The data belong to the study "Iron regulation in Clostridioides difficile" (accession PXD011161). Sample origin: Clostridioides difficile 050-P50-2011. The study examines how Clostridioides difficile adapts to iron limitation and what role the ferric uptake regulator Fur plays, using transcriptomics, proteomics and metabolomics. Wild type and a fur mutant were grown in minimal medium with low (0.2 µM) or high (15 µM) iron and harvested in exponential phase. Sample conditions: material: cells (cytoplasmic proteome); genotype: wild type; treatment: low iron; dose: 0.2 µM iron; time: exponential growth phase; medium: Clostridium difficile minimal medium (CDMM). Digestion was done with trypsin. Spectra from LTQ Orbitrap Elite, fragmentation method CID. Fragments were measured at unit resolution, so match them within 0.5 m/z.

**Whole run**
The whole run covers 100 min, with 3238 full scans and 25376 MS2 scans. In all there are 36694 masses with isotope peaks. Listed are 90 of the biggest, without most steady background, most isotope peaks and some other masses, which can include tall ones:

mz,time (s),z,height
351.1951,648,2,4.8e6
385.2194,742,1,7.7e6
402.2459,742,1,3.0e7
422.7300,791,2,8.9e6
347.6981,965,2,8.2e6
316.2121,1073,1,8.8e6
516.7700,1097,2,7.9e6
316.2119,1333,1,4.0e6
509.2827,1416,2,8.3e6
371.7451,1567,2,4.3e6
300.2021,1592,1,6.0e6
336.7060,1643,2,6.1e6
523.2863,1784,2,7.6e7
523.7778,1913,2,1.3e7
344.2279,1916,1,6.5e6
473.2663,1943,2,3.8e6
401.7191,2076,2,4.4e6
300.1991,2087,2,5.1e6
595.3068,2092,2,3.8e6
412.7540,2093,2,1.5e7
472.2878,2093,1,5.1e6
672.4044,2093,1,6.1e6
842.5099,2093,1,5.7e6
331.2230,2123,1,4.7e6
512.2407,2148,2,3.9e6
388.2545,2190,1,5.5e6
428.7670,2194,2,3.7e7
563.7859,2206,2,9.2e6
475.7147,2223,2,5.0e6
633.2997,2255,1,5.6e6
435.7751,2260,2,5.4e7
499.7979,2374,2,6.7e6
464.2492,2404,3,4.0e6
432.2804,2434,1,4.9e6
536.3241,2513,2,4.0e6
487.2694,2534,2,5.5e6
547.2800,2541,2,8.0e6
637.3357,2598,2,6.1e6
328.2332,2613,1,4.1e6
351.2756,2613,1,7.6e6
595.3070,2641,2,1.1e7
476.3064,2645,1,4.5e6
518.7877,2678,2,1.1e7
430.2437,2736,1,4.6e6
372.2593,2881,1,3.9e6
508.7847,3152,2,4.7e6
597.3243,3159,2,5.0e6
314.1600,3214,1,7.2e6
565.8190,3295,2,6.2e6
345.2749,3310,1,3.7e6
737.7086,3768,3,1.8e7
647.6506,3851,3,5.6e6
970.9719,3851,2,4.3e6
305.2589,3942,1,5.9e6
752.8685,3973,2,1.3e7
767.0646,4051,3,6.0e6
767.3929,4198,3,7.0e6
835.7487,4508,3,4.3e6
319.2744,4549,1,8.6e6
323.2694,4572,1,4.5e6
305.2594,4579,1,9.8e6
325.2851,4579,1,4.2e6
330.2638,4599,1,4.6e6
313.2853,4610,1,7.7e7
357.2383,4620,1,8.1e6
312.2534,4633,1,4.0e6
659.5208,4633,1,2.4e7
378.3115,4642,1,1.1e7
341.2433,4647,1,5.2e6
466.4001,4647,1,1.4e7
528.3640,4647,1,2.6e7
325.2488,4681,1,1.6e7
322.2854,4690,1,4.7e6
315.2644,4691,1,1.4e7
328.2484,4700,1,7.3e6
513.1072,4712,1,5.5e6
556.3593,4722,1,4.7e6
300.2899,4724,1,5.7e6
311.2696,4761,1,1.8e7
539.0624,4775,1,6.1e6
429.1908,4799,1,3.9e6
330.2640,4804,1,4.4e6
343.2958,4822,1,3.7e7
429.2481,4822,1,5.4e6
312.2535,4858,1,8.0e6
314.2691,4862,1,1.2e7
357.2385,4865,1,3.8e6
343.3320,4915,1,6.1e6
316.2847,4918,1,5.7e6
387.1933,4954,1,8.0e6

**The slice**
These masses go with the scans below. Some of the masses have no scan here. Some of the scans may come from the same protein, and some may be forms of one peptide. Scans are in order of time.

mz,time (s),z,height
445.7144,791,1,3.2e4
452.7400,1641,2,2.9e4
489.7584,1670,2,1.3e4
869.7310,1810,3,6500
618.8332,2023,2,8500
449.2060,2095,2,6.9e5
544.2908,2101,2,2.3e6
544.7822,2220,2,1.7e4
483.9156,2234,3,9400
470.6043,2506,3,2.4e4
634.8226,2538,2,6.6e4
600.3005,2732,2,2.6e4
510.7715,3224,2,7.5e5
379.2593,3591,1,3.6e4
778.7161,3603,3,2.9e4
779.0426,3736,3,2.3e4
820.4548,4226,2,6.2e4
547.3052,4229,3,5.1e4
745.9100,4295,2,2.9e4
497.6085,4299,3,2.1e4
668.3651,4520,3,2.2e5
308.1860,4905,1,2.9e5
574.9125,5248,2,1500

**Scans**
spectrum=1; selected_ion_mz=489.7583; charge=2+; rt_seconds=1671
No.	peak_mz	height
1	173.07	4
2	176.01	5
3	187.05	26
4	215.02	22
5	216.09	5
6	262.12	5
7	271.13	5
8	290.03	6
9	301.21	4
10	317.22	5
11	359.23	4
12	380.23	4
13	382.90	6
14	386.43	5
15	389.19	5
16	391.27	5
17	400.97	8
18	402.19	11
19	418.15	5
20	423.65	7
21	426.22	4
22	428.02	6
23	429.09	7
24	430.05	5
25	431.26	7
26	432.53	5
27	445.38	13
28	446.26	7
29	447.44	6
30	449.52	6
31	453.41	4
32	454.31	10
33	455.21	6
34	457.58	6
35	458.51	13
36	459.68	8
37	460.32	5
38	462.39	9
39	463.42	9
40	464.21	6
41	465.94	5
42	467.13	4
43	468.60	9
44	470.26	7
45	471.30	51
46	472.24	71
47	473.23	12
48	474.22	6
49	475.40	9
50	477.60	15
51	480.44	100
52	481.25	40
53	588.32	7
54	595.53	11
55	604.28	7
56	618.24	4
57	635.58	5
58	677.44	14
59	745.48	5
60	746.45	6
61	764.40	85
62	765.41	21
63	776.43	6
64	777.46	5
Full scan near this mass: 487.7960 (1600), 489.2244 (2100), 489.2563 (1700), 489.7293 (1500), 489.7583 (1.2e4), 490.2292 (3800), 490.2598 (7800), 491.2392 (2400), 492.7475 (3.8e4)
Peak identities: 677.44 y7, 764.40 y8 +S, 215.02 b2 +DV, 359.23 b4 +SG, 745.48 b8, 746.45 y8-H2O, 187.05 a2, 480.44 precursor-H2O 2+, 765.41 y8 isotope
Proposed peptide: DVSGSSIVSK - fairly high, 95%
Protein: PTS system mannose-specific EIID component (manZ_1, A0A031WG19)

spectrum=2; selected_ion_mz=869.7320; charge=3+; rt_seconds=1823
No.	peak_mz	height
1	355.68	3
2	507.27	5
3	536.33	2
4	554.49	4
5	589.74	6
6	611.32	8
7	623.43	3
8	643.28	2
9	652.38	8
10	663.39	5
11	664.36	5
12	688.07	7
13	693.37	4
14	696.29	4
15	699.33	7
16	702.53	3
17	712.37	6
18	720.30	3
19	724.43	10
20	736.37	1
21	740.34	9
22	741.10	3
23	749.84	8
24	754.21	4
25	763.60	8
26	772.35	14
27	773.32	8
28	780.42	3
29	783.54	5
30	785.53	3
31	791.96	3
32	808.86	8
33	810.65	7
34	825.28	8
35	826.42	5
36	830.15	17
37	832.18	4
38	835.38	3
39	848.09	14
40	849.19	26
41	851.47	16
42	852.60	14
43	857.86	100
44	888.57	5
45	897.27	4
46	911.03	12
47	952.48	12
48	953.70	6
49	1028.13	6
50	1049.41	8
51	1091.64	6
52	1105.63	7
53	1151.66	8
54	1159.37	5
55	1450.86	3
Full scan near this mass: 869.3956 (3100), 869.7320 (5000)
Peak identities: no ion series assigned
Proposed peptide: none found

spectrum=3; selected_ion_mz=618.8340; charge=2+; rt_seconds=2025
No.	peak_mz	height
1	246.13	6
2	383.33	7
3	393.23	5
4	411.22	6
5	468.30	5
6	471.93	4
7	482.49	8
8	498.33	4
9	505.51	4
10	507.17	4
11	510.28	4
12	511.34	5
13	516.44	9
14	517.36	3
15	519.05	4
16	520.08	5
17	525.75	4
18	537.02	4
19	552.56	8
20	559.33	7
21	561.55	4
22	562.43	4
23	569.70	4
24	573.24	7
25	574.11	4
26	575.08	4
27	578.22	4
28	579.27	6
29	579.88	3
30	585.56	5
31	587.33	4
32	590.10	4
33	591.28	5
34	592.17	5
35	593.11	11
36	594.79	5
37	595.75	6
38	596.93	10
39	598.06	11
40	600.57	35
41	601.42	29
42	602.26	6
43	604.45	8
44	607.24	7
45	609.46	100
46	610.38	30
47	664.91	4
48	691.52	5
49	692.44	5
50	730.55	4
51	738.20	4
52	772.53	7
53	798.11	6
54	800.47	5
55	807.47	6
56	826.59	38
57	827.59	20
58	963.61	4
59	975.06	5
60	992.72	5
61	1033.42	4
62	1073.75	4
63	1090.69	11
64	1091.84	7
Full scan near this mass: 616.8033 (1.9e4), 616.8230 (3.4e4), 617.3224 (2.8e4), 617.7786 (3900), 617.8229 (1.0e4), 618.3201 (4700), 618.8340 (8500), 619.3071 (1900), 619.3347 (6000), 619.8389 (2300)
Peak identities: 559.33 y5, 826.59 y8 +PLG, 482.49 y9 2+ +H, 411.22 b4, 807.47 b8, 1090.69 b11 +AIV, 393.23 b4-H2O, 383.33 a4, 609.46 precursor-H2O 2+, 827.59 y8 isotope, 1091.84 b11 isotope
Proposed peptide: GSEHPLGEAIVK - medium, 70%
Protein: Copper-exporting P-type ATPase (KRQ00_000263, A0A9P3YMP9), if the peptide is right

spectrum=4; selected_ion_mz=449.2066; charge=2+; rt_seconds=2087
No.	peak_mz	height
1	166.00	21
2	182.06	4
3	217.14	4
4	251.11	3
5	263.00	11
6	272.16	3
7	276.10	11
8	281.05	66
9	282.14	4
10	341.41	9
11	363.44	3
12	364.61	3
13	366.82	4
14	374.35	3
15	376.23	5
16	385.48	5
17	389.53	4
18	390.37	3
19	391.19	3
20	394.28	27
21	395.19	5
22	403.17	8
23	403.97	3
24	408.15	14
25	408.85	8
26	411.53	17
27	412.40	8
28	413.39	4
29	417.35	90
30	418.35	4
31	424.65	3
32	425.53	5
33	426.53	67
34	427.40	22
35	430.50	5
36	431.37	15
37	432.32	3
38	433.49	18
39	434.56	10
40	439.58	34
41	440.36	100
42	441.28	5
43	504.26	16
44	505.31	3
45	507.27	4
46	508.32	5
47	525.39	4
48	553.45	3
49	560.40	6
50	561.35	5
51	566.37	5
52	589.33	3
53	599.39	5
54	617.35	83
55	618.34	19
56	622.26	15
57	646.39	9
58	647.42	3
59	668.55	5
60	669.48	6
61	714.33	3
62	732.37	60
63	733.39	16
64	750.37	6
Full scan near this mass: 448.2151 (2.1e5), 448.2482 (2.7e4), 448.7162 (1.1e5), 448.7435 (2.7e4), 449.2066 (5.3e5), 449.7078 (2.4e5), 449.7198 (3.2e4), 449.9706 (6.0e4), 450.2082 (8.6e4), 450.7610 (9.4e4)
Peak identities: 166.00 y1 +M(ox), 281.05 y2 +D, 394.28 y3 +L, 507.27 y4 +L, 622.26 y5 +D, 750.37 y6 +K, 276.10 b2 +M(ox)K, 391.19 b3 +D, 504.26 b4 +L, 617.35 b5 +L, 732.37 b6 +D, 263.00 y2-H2O, 599.39 b5-H2O, 714.33 b6-H2O, 589.33 a5, 440.36 precursor-H2O 2+, 395.19 y3 isotope, 505.31 b4 isotope, 618.34 b5 isotope, 733.39 b6 isotope
Proposed peptide: M(ox)KDLLDM(ox) - high, 99%
Protein: Precursor of the S-layer proteins (slpA, Q183M8)

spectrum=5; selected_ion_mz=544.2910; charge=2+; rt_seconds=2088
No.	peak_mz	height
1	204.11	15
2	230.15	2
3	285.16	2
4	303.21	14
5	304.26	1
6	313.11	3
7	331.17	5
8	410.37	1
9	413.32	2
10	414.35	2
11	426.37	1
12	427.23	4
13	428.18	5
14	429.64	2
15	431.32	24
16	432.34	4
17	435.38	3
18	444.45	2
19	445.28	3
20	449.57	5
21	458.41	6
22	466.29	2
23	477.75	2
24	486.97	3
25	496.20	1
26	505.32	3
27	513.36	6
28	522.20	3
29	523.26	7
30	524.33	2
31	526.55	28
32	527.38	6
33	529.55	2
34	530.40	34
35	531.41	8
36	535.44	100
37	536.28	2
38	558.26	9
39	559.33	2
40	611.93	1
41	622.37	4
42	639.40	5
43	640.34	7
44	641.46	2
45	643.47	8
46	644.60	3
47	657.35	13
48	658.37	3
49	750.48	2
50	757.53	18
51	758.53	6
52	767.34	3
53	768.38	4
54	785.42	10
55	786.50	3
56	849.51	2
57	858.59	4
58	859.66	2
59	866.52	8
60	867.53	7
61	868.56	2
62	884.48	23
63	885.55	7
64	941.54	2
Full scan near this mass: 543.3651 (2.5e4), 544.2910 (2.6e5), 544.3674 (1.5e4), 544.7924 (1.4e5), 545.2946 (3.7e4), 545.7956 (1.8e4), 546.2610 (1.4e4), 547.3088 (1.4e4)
Peak identities: 204.11 y2 +GK, 303.21 y3 +V, 431.32 y4 +Q, 530.40 y5 +V, 643.47 y6 +L, 757.53 y7 +N, 858.59 y8 +T, 458.41 y9 2+ +G, 230.15 b3 +DGG, 331.17 b4 +T, 445.28 b5 +N, 558.26 b6 +L, 657.35 b7 +V, 785.42 b8 +Q, 884.48 b9 +V, 941.54 b10 +G, 413.32 y4-H2O, 513.36 y5-NH3, 313.11 b4-H2O, 427.23 b5-H2O, 428.18 b5-NH3, 639.40 b7-H2O, 640.34 b7-NH3, 767.34 b8-H2O, 768.38 b8-NH3, 866.52 b9-H2O, 535.44 precursor-H2O 2+, 432.34 y4 isotope, 531.41 y5 isotope, 559.33 b6 isotope, 641.46 b7-NH3 isotope, 644.60 y6 isotope, 658.37 b7 isotope, 758.53 y7 isotope, 786.50 b8 isotope, 859.66 y8 isotope, 885.55 b9 isotope
Proposed peptide: DGGTNLVQVGK - high, 99%
Protein: Precursor of the S-layer proteins (slpA, Q183M8)

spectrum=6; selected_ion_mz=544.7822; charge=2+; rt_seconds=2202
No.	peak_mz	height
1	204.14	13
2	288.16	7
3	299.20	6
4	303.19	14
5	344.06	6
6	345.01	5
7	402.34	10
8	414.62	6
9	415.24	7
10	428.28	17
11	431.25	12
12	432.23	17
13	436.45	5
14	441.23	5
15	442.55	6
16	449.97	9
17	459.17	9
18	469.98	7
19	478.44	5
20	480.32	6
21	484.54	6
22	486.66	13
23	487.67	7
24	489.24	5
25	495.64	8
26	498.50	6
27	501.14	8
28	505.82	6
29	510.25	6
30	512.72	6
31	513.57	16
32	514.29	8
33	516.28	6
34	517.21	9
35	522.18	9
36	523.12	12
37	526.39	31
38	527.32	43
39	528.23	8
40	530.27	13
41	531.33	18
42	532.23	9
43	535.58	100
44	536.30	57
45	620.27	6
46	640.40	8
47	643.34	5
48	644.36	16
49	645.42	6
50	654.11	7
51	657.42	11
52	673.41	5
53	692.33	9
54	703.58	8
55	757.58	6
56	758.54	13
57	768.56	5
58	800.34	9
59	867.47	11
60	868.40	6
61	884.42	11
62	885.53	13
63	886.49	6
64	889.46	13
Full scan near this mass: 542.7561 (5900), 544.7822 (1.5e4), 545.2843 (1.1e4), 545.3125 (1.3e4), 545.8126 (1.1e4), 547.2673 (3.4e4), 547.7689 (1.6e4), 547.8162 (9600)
Compared with scan 5, this peptide measures about 0.98 Da heavier. The peaks in common include scan 5's b7, y2 and y3.
Peak identities: 204.14 y2 +GK, 303.19 y3 +V, 432.23 y4 +Q(deam), 531.33 y5 +V, 644.36 y6 +L, 758.54 y7 +N, 657.42 b7, 885.53 b9 +Q(deam)V, 415.24 y4-NH3, 514.29 y5-NH3, 640.40 b7-NH3, 867.47 b9-H2O, 530.27 a6, 535.58 precursor-H2O 2+, 532.23 y5 isotope, 645.42 y6 isotope, 886.49 b9 isotope
Proposed peptide: DGGTNLVQ(deam)VGK - fairly high, 90%; DGGTN(deam)LVQVGK - very low, 5%
The site of the modification is ambiguous.
Protein: Precursor of the S-layer proteins (slpA, Q183M8)

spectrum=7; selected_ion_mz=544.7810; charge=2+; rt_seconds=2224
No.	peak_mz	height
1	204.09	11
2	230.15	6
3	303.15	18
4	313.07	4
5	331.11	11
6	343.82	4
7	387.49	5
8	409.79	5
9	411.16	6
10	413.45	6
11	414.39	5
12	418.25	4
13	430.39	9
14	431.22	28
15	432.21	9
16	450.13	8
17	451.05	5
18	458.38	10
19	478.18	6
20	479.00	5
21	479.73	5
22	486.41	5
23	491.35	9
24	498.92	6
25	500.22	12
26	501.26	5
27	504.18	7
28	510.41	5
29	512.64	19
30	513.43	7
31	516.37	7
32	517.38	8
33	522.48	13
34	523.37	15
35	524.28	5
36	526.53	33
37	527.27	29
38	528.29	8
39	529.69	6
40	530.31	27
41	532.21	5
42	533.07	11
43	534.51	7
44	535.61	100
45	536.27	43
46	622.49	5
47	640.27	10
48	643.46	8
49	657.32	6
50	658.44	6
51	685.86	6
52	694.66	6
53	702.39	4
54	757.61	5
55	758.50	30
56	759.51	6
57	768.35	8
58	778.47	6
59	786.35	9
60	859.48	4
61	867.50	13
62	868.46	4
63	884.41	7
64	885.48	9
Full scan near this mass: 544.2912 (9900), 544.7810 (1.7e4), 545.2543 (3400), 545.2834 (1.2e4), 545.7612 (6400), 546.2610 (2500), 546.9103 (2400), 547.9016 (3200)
Same precursor as scan 6 and at about the same time. A modification may sit on another residue here, which would move the fragments between the two sites. Shared peaks include that scan's b9, y2, y3 and y7.
Peak identities: 204.09 y2 +GK, 303.15 y3 +V, 431.22 y4 +Q, 530.31 y5 +V, 643.46 y6 +L, 758.50 y7 +N(deam), 859.48 y8 +T, 430.39 y8 2+, 230.15 b3 +DGG, 331.11 b4 +T, 786.35 b8, 885.48 b9 +V, 313.07 b4-H2O, 640.27 b7-H2O, 768.35 b8-H2O, 867.50 b9-H2O, 535.61 precursor-H2O 2+, 432.21 y4 isotope, 759.51 y7 isotope
Proposed peptide: DGGTN(deam)LVQVGK - high, 99%
Protein: Precursor of the S-layer proteins (slpA, Q183M8)

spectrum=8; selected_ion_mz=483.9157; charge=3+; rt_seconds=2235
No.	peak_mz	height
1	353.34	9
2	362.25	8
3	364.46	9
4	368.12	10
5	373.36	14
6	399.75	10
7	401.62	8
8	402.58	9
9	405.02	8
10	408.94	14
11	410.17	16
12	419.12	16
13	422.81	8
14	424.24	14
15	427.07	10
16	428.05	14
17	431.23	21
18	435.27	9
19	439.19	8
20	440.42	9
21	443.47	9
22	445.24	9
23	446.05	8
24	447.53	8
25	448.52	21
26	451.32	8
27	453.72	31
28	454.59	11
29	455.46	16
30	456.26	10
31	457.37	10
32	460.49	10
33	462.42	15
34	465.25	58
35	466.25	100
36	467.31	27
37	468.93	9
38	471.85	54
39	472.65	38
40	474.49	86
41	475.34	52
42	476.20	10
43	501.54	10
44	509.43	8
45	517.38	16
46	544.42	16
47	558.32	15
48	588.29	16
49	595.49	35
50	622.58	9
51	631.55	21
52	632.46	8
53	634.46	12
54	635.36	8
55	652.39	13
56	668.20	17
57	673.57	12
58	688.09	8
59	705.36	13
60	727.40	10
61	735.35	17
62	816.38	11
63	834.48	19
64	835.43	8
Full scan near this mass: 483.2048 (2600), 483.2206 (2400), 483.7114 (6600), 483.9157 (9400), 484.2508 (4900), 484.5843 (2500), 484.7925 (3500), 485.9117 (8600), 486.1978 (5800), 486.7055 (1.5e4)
Peak identities: 431.23 y4, 544.42 y5 +I, 631.55 y6 +S, 373.36 y7 2+ +N, 816.38 y8 +A, 408.94 y8 2+, 466.25 y9 2+ +D, 634.46 b5, 705.36 b6 +A, 353.34 b6 2+, 453.72 b8 2+ +NS, 652.39 b12 2+, 632.46 y6 isotope
Proposed peptide: NKEFDANSINAVK - high, 99%
Protein: PTS system mannose-specific EIID component (manZ_1, A0A031WG19)

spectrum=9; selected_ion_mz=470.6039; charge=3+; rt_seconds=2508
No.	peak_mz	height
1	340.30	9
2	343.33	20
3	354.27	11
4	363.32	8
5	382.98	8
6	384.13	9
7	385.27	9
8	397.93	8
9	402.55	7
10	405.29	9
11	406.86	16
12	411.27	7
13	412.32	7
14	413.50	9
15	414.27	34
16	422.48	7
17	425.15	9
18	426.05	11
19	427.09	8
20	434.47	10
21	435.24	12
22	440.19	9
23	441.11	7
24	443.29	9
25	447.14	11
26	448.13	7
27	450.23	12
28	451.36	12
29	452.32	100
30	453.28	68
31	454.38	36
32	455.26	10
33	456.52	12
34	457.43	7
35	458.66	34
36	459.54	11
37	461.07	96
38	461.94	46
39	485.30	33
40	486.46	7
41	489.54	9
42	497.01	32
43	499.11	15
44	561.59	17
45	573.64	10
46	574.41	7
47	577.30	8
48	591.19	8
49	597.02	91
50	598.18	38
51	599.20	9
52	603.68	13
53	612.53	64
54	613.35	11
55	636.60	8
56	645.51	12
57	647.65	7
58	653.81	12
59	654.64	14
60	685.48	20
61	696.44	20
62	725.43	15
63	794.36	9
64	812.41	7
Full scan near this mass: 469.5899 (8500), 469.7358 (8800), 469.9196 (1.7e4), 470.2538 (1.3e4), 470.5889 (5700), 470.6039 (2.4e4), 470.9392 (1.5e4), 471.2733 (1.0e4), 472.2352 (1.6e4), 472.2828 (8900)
Peak identities: 414.27 y4, 485.30 y5 +A, 685.48 y7 +SL, 343.33 y7 2+, 612.53 y12 2+, 725.43 b7, 363.32 b7 2+, 812.41 b8 +S, 406.86 b8 2+, 597.02 b12 2+, 486.46 y5 isotope
Proposed peptide: GEAKPELSLAPVAK - high, 98%
Protein: Phosphoglycerate kinase (pgk, Q181T8)

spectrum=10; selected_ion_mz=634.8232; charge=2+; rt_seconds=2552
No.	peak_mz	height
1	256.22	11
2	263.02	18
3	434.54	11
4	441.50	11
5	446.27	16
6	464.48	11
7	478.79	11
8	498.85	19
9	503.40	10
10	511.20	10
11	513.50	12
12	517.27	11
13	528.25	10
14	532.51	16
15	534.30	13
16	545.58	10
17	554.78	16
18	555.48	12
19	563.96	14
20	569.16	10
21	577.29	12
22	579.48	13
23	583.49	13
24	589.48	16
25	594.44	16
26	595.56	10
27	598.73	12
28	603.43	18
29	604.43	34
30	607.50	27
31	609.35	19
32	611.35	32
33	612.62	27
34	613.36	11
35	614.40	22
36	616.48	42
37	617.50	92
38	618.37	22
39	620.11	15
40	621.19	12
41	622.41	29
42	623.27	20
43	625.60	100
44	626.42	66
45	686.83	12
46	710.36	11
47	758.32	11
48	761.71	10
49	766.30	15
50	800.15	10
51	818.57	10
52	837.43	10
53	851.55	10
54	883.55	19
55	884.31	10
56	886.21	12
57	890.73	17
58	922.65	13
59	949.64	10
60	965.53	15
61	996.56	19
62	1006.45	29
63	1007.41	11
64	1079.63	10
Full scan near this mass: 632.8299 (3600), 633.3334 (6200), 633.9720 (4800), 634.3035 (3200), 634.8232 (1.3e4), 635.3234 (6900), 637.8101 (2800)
Peak identities: no ion series assigned
Proposed peptide: unassigned

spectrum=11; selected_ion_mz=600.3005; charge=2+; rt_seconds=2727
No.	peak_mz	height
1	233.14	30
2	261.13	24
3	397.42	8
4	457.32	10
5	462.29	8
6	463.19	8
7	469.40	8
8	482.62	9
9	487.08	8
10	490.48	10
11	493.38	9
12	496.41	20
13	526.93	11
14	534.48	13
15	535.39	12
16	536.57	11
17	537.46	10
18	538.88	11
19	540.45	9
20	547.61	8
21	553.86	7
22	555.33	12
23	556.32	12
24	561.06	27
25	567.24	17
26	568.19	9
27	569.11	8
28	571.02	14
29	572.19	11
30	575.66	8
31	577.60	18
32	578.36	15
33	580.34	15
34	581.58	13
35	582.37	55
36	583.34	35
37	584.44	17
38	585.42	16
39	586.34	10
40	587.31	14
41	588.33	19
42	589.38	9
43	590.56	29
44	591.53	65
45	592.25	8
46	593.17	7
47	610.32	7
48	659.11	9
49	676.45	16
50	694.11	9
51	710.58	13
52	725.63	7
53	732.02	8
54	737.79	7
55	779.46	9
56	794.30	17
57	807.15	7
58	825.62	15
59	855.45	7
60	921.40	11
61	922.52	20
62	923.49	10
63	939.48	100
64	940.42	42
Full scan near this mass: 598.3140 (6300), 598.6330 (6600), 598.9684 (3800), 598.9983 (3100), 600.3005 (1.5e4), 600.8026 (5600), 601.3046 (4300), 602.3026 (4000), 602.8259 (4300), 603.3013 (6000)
Peak identities: 496.41 y4, 710.58 y6 +TI, 939.48 y8 +DN, 526.93 y9 2+ +I, 261.13 b2 +FI, 490.48 b4 +DN, 922.52 y8-NH3, 233.14 a2, 462.29 a4, 591.53 precursor-H2O 2+, 923.49 y8-NH3 isotope, 940.42 y8 isotope
Proposed peptide: FIDNTIDYAK - fairly high, 95%
Protein: Pyrophosphokinase (SAMEA1710456_00480, A0AAX3GW48)

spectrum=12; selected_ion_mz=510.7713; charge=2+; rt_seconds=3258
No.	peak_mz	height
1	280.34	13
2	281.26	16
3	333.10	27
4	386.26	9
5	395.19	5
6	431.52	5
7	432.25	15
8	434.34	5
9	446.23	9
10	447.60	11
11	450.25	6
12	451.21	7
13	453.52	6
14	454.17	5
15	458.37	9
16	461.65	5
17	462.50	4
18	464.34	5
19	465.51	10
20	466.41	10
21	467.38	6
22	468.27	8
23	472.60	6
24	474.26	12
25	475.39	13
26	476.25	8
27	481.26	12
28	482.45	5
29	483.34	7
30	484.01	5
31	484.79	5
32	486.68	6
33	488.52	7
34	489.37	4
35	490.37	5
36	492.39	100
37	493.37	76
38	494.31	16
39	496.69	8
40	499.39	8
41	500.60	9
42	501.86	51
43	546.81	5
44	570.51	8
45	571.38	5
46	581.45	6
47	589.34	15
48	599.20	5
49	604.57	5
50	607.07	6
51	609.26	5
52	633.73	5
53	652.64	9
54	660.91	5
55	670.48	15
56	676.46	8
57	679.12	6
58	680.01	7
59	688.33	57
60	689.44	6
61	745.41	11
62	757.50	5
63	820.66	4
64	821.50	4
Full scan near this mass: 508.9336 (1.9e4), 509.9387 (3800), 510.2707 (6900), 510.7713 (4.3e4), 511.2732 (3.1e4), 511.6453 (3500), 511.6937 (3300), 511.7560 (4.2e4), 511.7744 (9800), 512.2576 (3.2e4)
Peak identities: no ion series assigned
Proposed peptide: unassigned

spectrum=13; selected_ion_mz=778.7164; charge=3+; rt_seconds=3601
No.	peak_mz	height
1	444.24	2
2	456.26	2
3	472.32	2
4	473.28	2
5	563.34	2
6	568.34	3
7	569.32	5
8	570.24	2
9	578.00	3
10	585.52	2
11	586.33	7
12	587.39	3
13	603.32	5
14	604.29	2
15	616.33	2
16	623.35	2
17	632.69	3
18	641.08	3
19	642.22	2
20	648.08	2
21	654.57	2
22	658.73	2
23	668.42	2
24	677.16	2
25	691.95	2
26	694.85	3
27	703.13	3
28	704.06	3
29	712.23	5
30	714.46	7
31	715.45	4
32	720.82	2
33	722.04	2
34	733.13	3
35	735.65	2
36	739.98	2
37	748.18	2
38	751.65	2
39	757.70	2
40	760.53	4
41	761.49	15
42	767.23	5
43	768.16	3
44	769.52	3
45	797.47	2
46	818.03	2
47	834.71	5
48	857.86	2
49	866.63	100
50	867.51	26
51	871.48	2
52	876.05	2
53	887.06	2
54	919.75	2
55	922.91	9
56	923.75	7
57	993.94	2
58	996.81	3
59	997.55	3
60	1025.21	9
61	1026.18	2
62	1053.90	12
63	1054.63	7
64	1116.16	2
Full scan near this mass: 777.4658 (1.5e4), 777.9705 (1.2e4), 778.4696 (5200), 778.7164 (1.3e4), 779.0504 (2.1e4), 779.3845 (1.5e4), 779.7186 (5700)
Peak identities: 818.03 y14 2+, 866.63 y15 2+ +P, 922.91 y16 2+ +I, 1025.21 y18 2+ +GF, 1053.90 y19 2+ +G, 603.32 b6, 704.06 b14 2+, 604.29 b6 isotope
Proposed peptide: NNGGFIPGIRPGEPTM(ox)DYLNR - high, 98%
Protein: Protein translocase subunit SecY (prlA, A0AAX3H4F5)

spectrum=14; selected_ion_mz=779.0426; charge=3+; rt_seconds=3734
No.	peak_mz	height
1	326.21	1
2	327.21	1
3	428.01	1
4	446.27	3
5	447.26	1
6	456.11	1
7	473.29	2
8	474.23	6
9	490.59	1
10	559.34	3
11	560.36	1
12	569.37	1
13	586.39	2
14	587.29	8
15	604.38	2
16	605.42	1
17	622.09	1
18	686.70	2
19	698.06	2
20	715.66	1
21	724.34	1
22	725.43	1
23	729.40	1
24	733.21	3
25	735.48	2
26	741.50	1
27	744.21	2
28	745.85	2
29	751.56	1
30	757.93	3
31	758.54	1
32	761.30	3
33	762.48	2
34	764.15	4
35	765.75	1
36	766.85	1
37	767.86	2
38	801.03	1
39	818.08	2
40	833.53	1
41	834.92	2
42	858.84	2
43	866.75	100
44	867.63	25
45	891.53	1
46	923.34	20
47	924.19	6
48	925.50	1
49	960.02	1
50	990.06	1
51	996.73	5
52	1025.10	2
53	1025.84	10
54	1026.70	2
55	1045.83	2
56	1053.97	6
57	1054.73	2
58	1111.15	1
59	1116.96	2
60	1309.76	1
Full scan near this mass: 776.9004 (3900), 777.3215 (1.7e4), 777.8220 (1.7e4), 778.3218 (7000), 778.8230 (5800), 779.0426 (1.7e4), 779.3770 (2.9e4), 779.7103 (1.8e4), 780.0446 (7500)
Relative to scan 13, the neutral mass is about 0.98 Da heavier. Shared peaks include that scan's y14 2+, y15 2+, y16 2+ and y19 2+.
Peak identities: 733.21 y12 2+, 818.08 y14 2+ +GI, 866.75 y15 2+ +P, 923.34 y16 2+ +I, 996.73 y17 2+ +F, 1053.97 y19 2+ +GG, 604.38 b6, 474.23 b5-NH3, 587.29 b6-NH3
Proposed peptide: NN(deam)GGFIPGIRPGEPTM(ox)DYLNR - fairly high, 85%
Protein: Protein translocase subunit SecY (prlA, A0AAX3H4F5)

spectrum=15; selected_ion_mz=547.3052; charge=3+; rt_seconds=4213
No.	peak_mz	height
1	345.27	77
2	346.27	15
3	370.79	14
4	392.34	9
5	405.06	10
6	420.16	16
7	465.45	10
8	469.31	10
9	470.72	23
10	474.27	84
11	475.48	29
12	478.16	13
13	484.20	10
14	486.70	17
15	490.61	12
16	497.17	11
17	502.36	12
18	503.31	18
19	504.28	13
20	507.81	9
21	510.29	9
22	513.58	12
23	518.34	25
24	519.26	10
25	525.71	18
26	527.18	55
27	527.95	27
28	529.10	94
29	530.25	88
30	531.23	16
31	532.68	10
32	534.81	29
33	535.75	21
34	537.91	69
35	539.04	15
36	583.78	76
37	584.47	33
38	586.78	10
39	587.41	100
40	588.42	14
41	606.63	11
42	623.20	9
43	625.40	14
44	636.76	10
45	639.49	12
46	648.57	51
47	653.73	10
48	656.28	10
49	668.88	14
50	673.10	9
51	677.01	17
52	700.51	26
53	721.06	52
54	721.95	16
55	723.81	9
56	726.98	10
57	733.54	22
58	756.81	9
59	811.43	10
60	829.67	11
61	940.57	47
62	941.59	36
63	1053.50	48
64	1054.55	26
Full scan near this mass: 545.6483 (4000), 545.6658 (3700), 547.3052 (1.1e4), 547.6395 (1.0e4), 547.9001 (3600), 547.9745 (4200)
Peak identities: 345.27 y3 +GLR, 474.27 y4 +E, 587.41 y5 +I, 700.51 y6 +I, 829.67 y7 +E, 469.31 b5, 625.40 b7 +GV, 370.79 b8 2+ +D, 811.43 b9 +A, 940.57 b10 +E, 470.72 b10 2+, 1053.50 b11 +I, 527.18 b11 2+, 583.78 b12 2+ +I, 648.57 b13 2+ +E, 733.54 b15 2+ +GL, 639.49 b13-H2O 2+, 677.01 b14 2+ or y13-H2O 2+, 588.42 y5 isotope, 941.59 b10 isotope, 1054.55 b11 isotope
Proposed peptide: IGVAQGVDAEIIEGLR - fairly high, 90%
Protein: a variant or close relative of Rubrerythrin (Rr) (rbr3A_2, A0AAX3GX55)

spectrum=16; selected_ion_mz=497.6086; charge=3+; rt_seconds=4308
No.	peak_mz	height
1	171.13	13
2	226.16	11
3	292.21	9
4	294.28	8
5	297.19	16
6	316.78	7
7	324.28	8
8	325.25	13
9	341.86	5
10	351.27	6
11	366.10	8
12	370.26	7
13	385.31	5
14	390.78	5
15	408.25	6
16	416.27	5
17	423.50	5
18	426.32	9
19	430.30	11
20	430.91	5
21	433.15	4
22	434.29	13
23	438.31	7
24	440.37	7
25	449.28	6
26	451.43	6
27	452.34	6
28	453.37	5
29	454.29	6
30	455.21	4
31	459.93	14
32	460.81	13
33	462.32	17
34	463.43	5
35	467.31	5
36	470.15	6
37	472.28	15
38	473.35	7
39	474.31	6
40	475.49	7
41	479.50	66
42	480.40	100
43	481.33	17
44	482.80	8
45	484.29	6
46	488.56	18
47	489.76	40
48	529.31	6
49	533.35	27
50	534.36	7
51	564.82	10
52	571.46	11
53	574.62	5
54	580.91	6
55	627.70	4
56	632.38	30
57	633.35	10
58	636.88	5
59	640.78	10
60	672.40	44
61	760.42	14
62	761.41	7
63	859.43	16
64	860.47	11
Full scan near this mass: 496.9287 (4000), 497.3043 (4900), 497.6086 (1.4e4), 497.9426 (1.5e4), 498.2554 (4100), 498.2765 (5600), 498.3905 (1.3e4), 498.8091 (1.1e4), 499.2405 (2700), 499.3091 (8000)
Peak identities: 434.29 y4, 533.35 y5 +V, 632.38 y6 +V, 636.88 y12 2+, 672.40 y13 2+ +A, 760.42 b7, 859.43 b8 +V, 430.30 b8 2+, 479.50 b9 2+ +V, 529.31 b10 2+ +V, 564.82 b11 2+ +A, 416.27 y4-H2O, 534.36 y5 isotope, 633.35 y6 isotope, 761.41 b7 isotope
Proposed peptide: FAELLGEVVVADTK - high, 99%
Protein: Rubrerythrin (Rr) (rbr3A_2, A0AAX3GX55)

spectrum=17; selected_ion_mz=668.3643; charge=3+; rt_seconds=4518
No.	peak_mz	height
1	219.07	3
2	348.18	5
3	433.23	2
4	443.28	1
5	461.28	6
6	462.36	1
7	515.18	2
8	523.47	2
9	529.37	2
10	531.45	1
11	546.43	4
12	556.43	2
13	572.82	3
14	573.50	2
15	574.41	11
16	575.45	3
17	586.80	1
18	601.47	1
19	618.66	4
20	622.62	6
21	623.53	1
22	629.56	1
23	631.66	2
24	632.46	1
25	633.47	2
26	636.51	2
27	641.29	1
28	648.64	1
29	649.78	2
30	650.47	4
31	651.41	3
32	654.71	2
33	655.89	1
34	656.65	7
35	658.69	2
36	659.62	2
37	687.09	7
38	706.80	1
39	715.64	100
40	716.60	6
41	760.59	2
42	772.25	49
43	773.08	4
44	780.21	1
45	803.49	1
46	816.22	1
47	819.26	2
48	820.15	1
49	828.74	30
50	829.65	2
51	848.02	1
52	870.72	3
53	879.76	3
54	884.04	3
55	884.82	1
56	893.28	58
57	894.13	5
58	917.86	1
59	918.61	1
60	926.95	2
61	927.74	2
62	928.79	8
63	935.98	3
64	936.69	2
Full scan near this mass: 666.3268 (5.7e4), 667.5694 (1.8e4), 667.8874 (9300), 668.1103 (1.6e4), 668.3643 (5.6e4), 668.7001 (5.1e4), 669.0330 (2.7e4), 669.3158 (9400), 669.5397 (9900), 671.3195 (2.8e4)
Peak identities: 523.47 y9 2+, 572.82 y10 2+ +V, 687.09 y12 2+ +EV, 715.64 y13 2+ +G, 772.25 y14 2+ +L, 828.74 y15 2+ +L, 893.28 y16 2+ +E, 928.79 y17 2+ +A, 219.07 b2 +FA, 348.18 b3 +E, 461.28 b4 +L, 574.41 b5 +L, 462.36 b4 isotope, 575.45 b5 isotope
Proposed peptide: FAELLGEVVVADTKENLR - high, 99%
Protein: Rubrerythrin (Rr) (rbr3A_2, A0AAX3GX55)

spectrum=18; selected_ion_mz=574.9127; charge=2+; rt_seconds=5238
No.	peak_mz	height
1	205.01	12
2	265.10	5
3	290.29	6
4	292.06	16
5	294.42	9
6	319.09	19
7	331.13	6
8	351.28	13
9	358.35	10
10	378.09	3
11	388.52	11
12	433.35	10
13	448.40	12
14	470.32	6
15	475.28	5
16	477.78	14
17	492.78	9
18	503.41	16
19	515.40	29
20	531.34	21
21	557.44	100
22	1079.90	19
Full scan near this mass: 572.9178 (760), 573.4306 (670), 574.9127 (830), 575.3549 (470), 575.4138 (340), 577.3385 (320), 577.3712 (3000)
Peak identities: no ion series assigned
Proposed peptide: none found

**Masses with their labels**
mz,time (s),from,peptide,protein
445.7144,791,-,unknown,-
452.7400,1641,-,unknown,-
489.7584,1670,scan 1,DVSGSSIVSK,PTS system mannose-specific EIID component (A0A031WG19)
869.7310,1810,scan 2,unknown,-
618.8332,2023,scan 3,GSEHPLGEAIVK (uncertain),"Copper-exporting P-type ATPase (A0A9P3YMP9), if the peptide is right"
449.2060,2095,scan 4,M(ox)KDLLDM(ox),slpA
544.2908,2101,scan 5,DGGTNLVQVGK,slpA
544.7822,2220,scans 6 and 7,DGGTN(deam)LVQVGK,slpA
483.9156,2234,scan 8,NKEFDANSINAVK,PTS system mannose-specific EIID component (A0A031WG19)
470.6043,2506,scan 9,GEAKPELSLAPVAK,pgk
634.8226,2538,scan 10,unknown,-
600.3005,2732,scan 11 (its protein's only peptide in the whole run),FIDNTIDYAK,Pyrophosphokinase (A0AAX3GW48) (rests on one peptide)
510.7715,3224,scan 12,unknown,-
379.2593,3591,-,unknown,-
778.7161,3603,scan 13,NNGGFIPGIRPGEPTM(ox)DYLNR,prlA
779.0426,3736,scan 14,NN(deam)GGFIPGIRPGEPTM(ox)DYLNR,prlA
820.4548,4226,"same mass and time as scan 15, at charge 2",IGVAQGVDAEIIEGLR,a variant or close relative of Rubrerythrin (Rr) (A0AAX3GX55)
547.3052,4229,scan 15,IGVAQGVDAEIIEGLR,a variant or close relative of Rubrerythrin (Rr) (A0AAX3GX55)
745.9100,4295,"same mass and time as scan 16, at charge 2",FAELLGEVVVADTK,Rubrerythrin (Rr) (A0AAX3GX55)
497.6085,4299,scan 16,FAELLGEVVVADTK,Rubrerythrin (Rr) (A0AAX3GX55)
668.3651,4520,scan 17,FAELLGEVVVADTKENLR,Rubrerythrin (Rr) (A0AAX3GX55)
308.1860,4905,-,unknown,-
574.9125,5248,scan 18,unknown,-

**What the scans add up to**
- Scans 1 and 8: 2 peptides of PTS system mannose-specific EIID component (manZ_1, A0A031WG19). These scans cover residues 100-112 and 183-192 of its 280 residues.
- Scans 4, 5, 6 and 7: 2 peptides of Precursor of the S-layer proteins (slpA, Q183M8). These scans cover residues 693-703 and 713-719 of its 719 residues.
- Scans 15, 16 and 17: 3 peptides of Rubrerythrin (Rr) (rbr3A_2, A0AAX3GX55) or of its close relatives.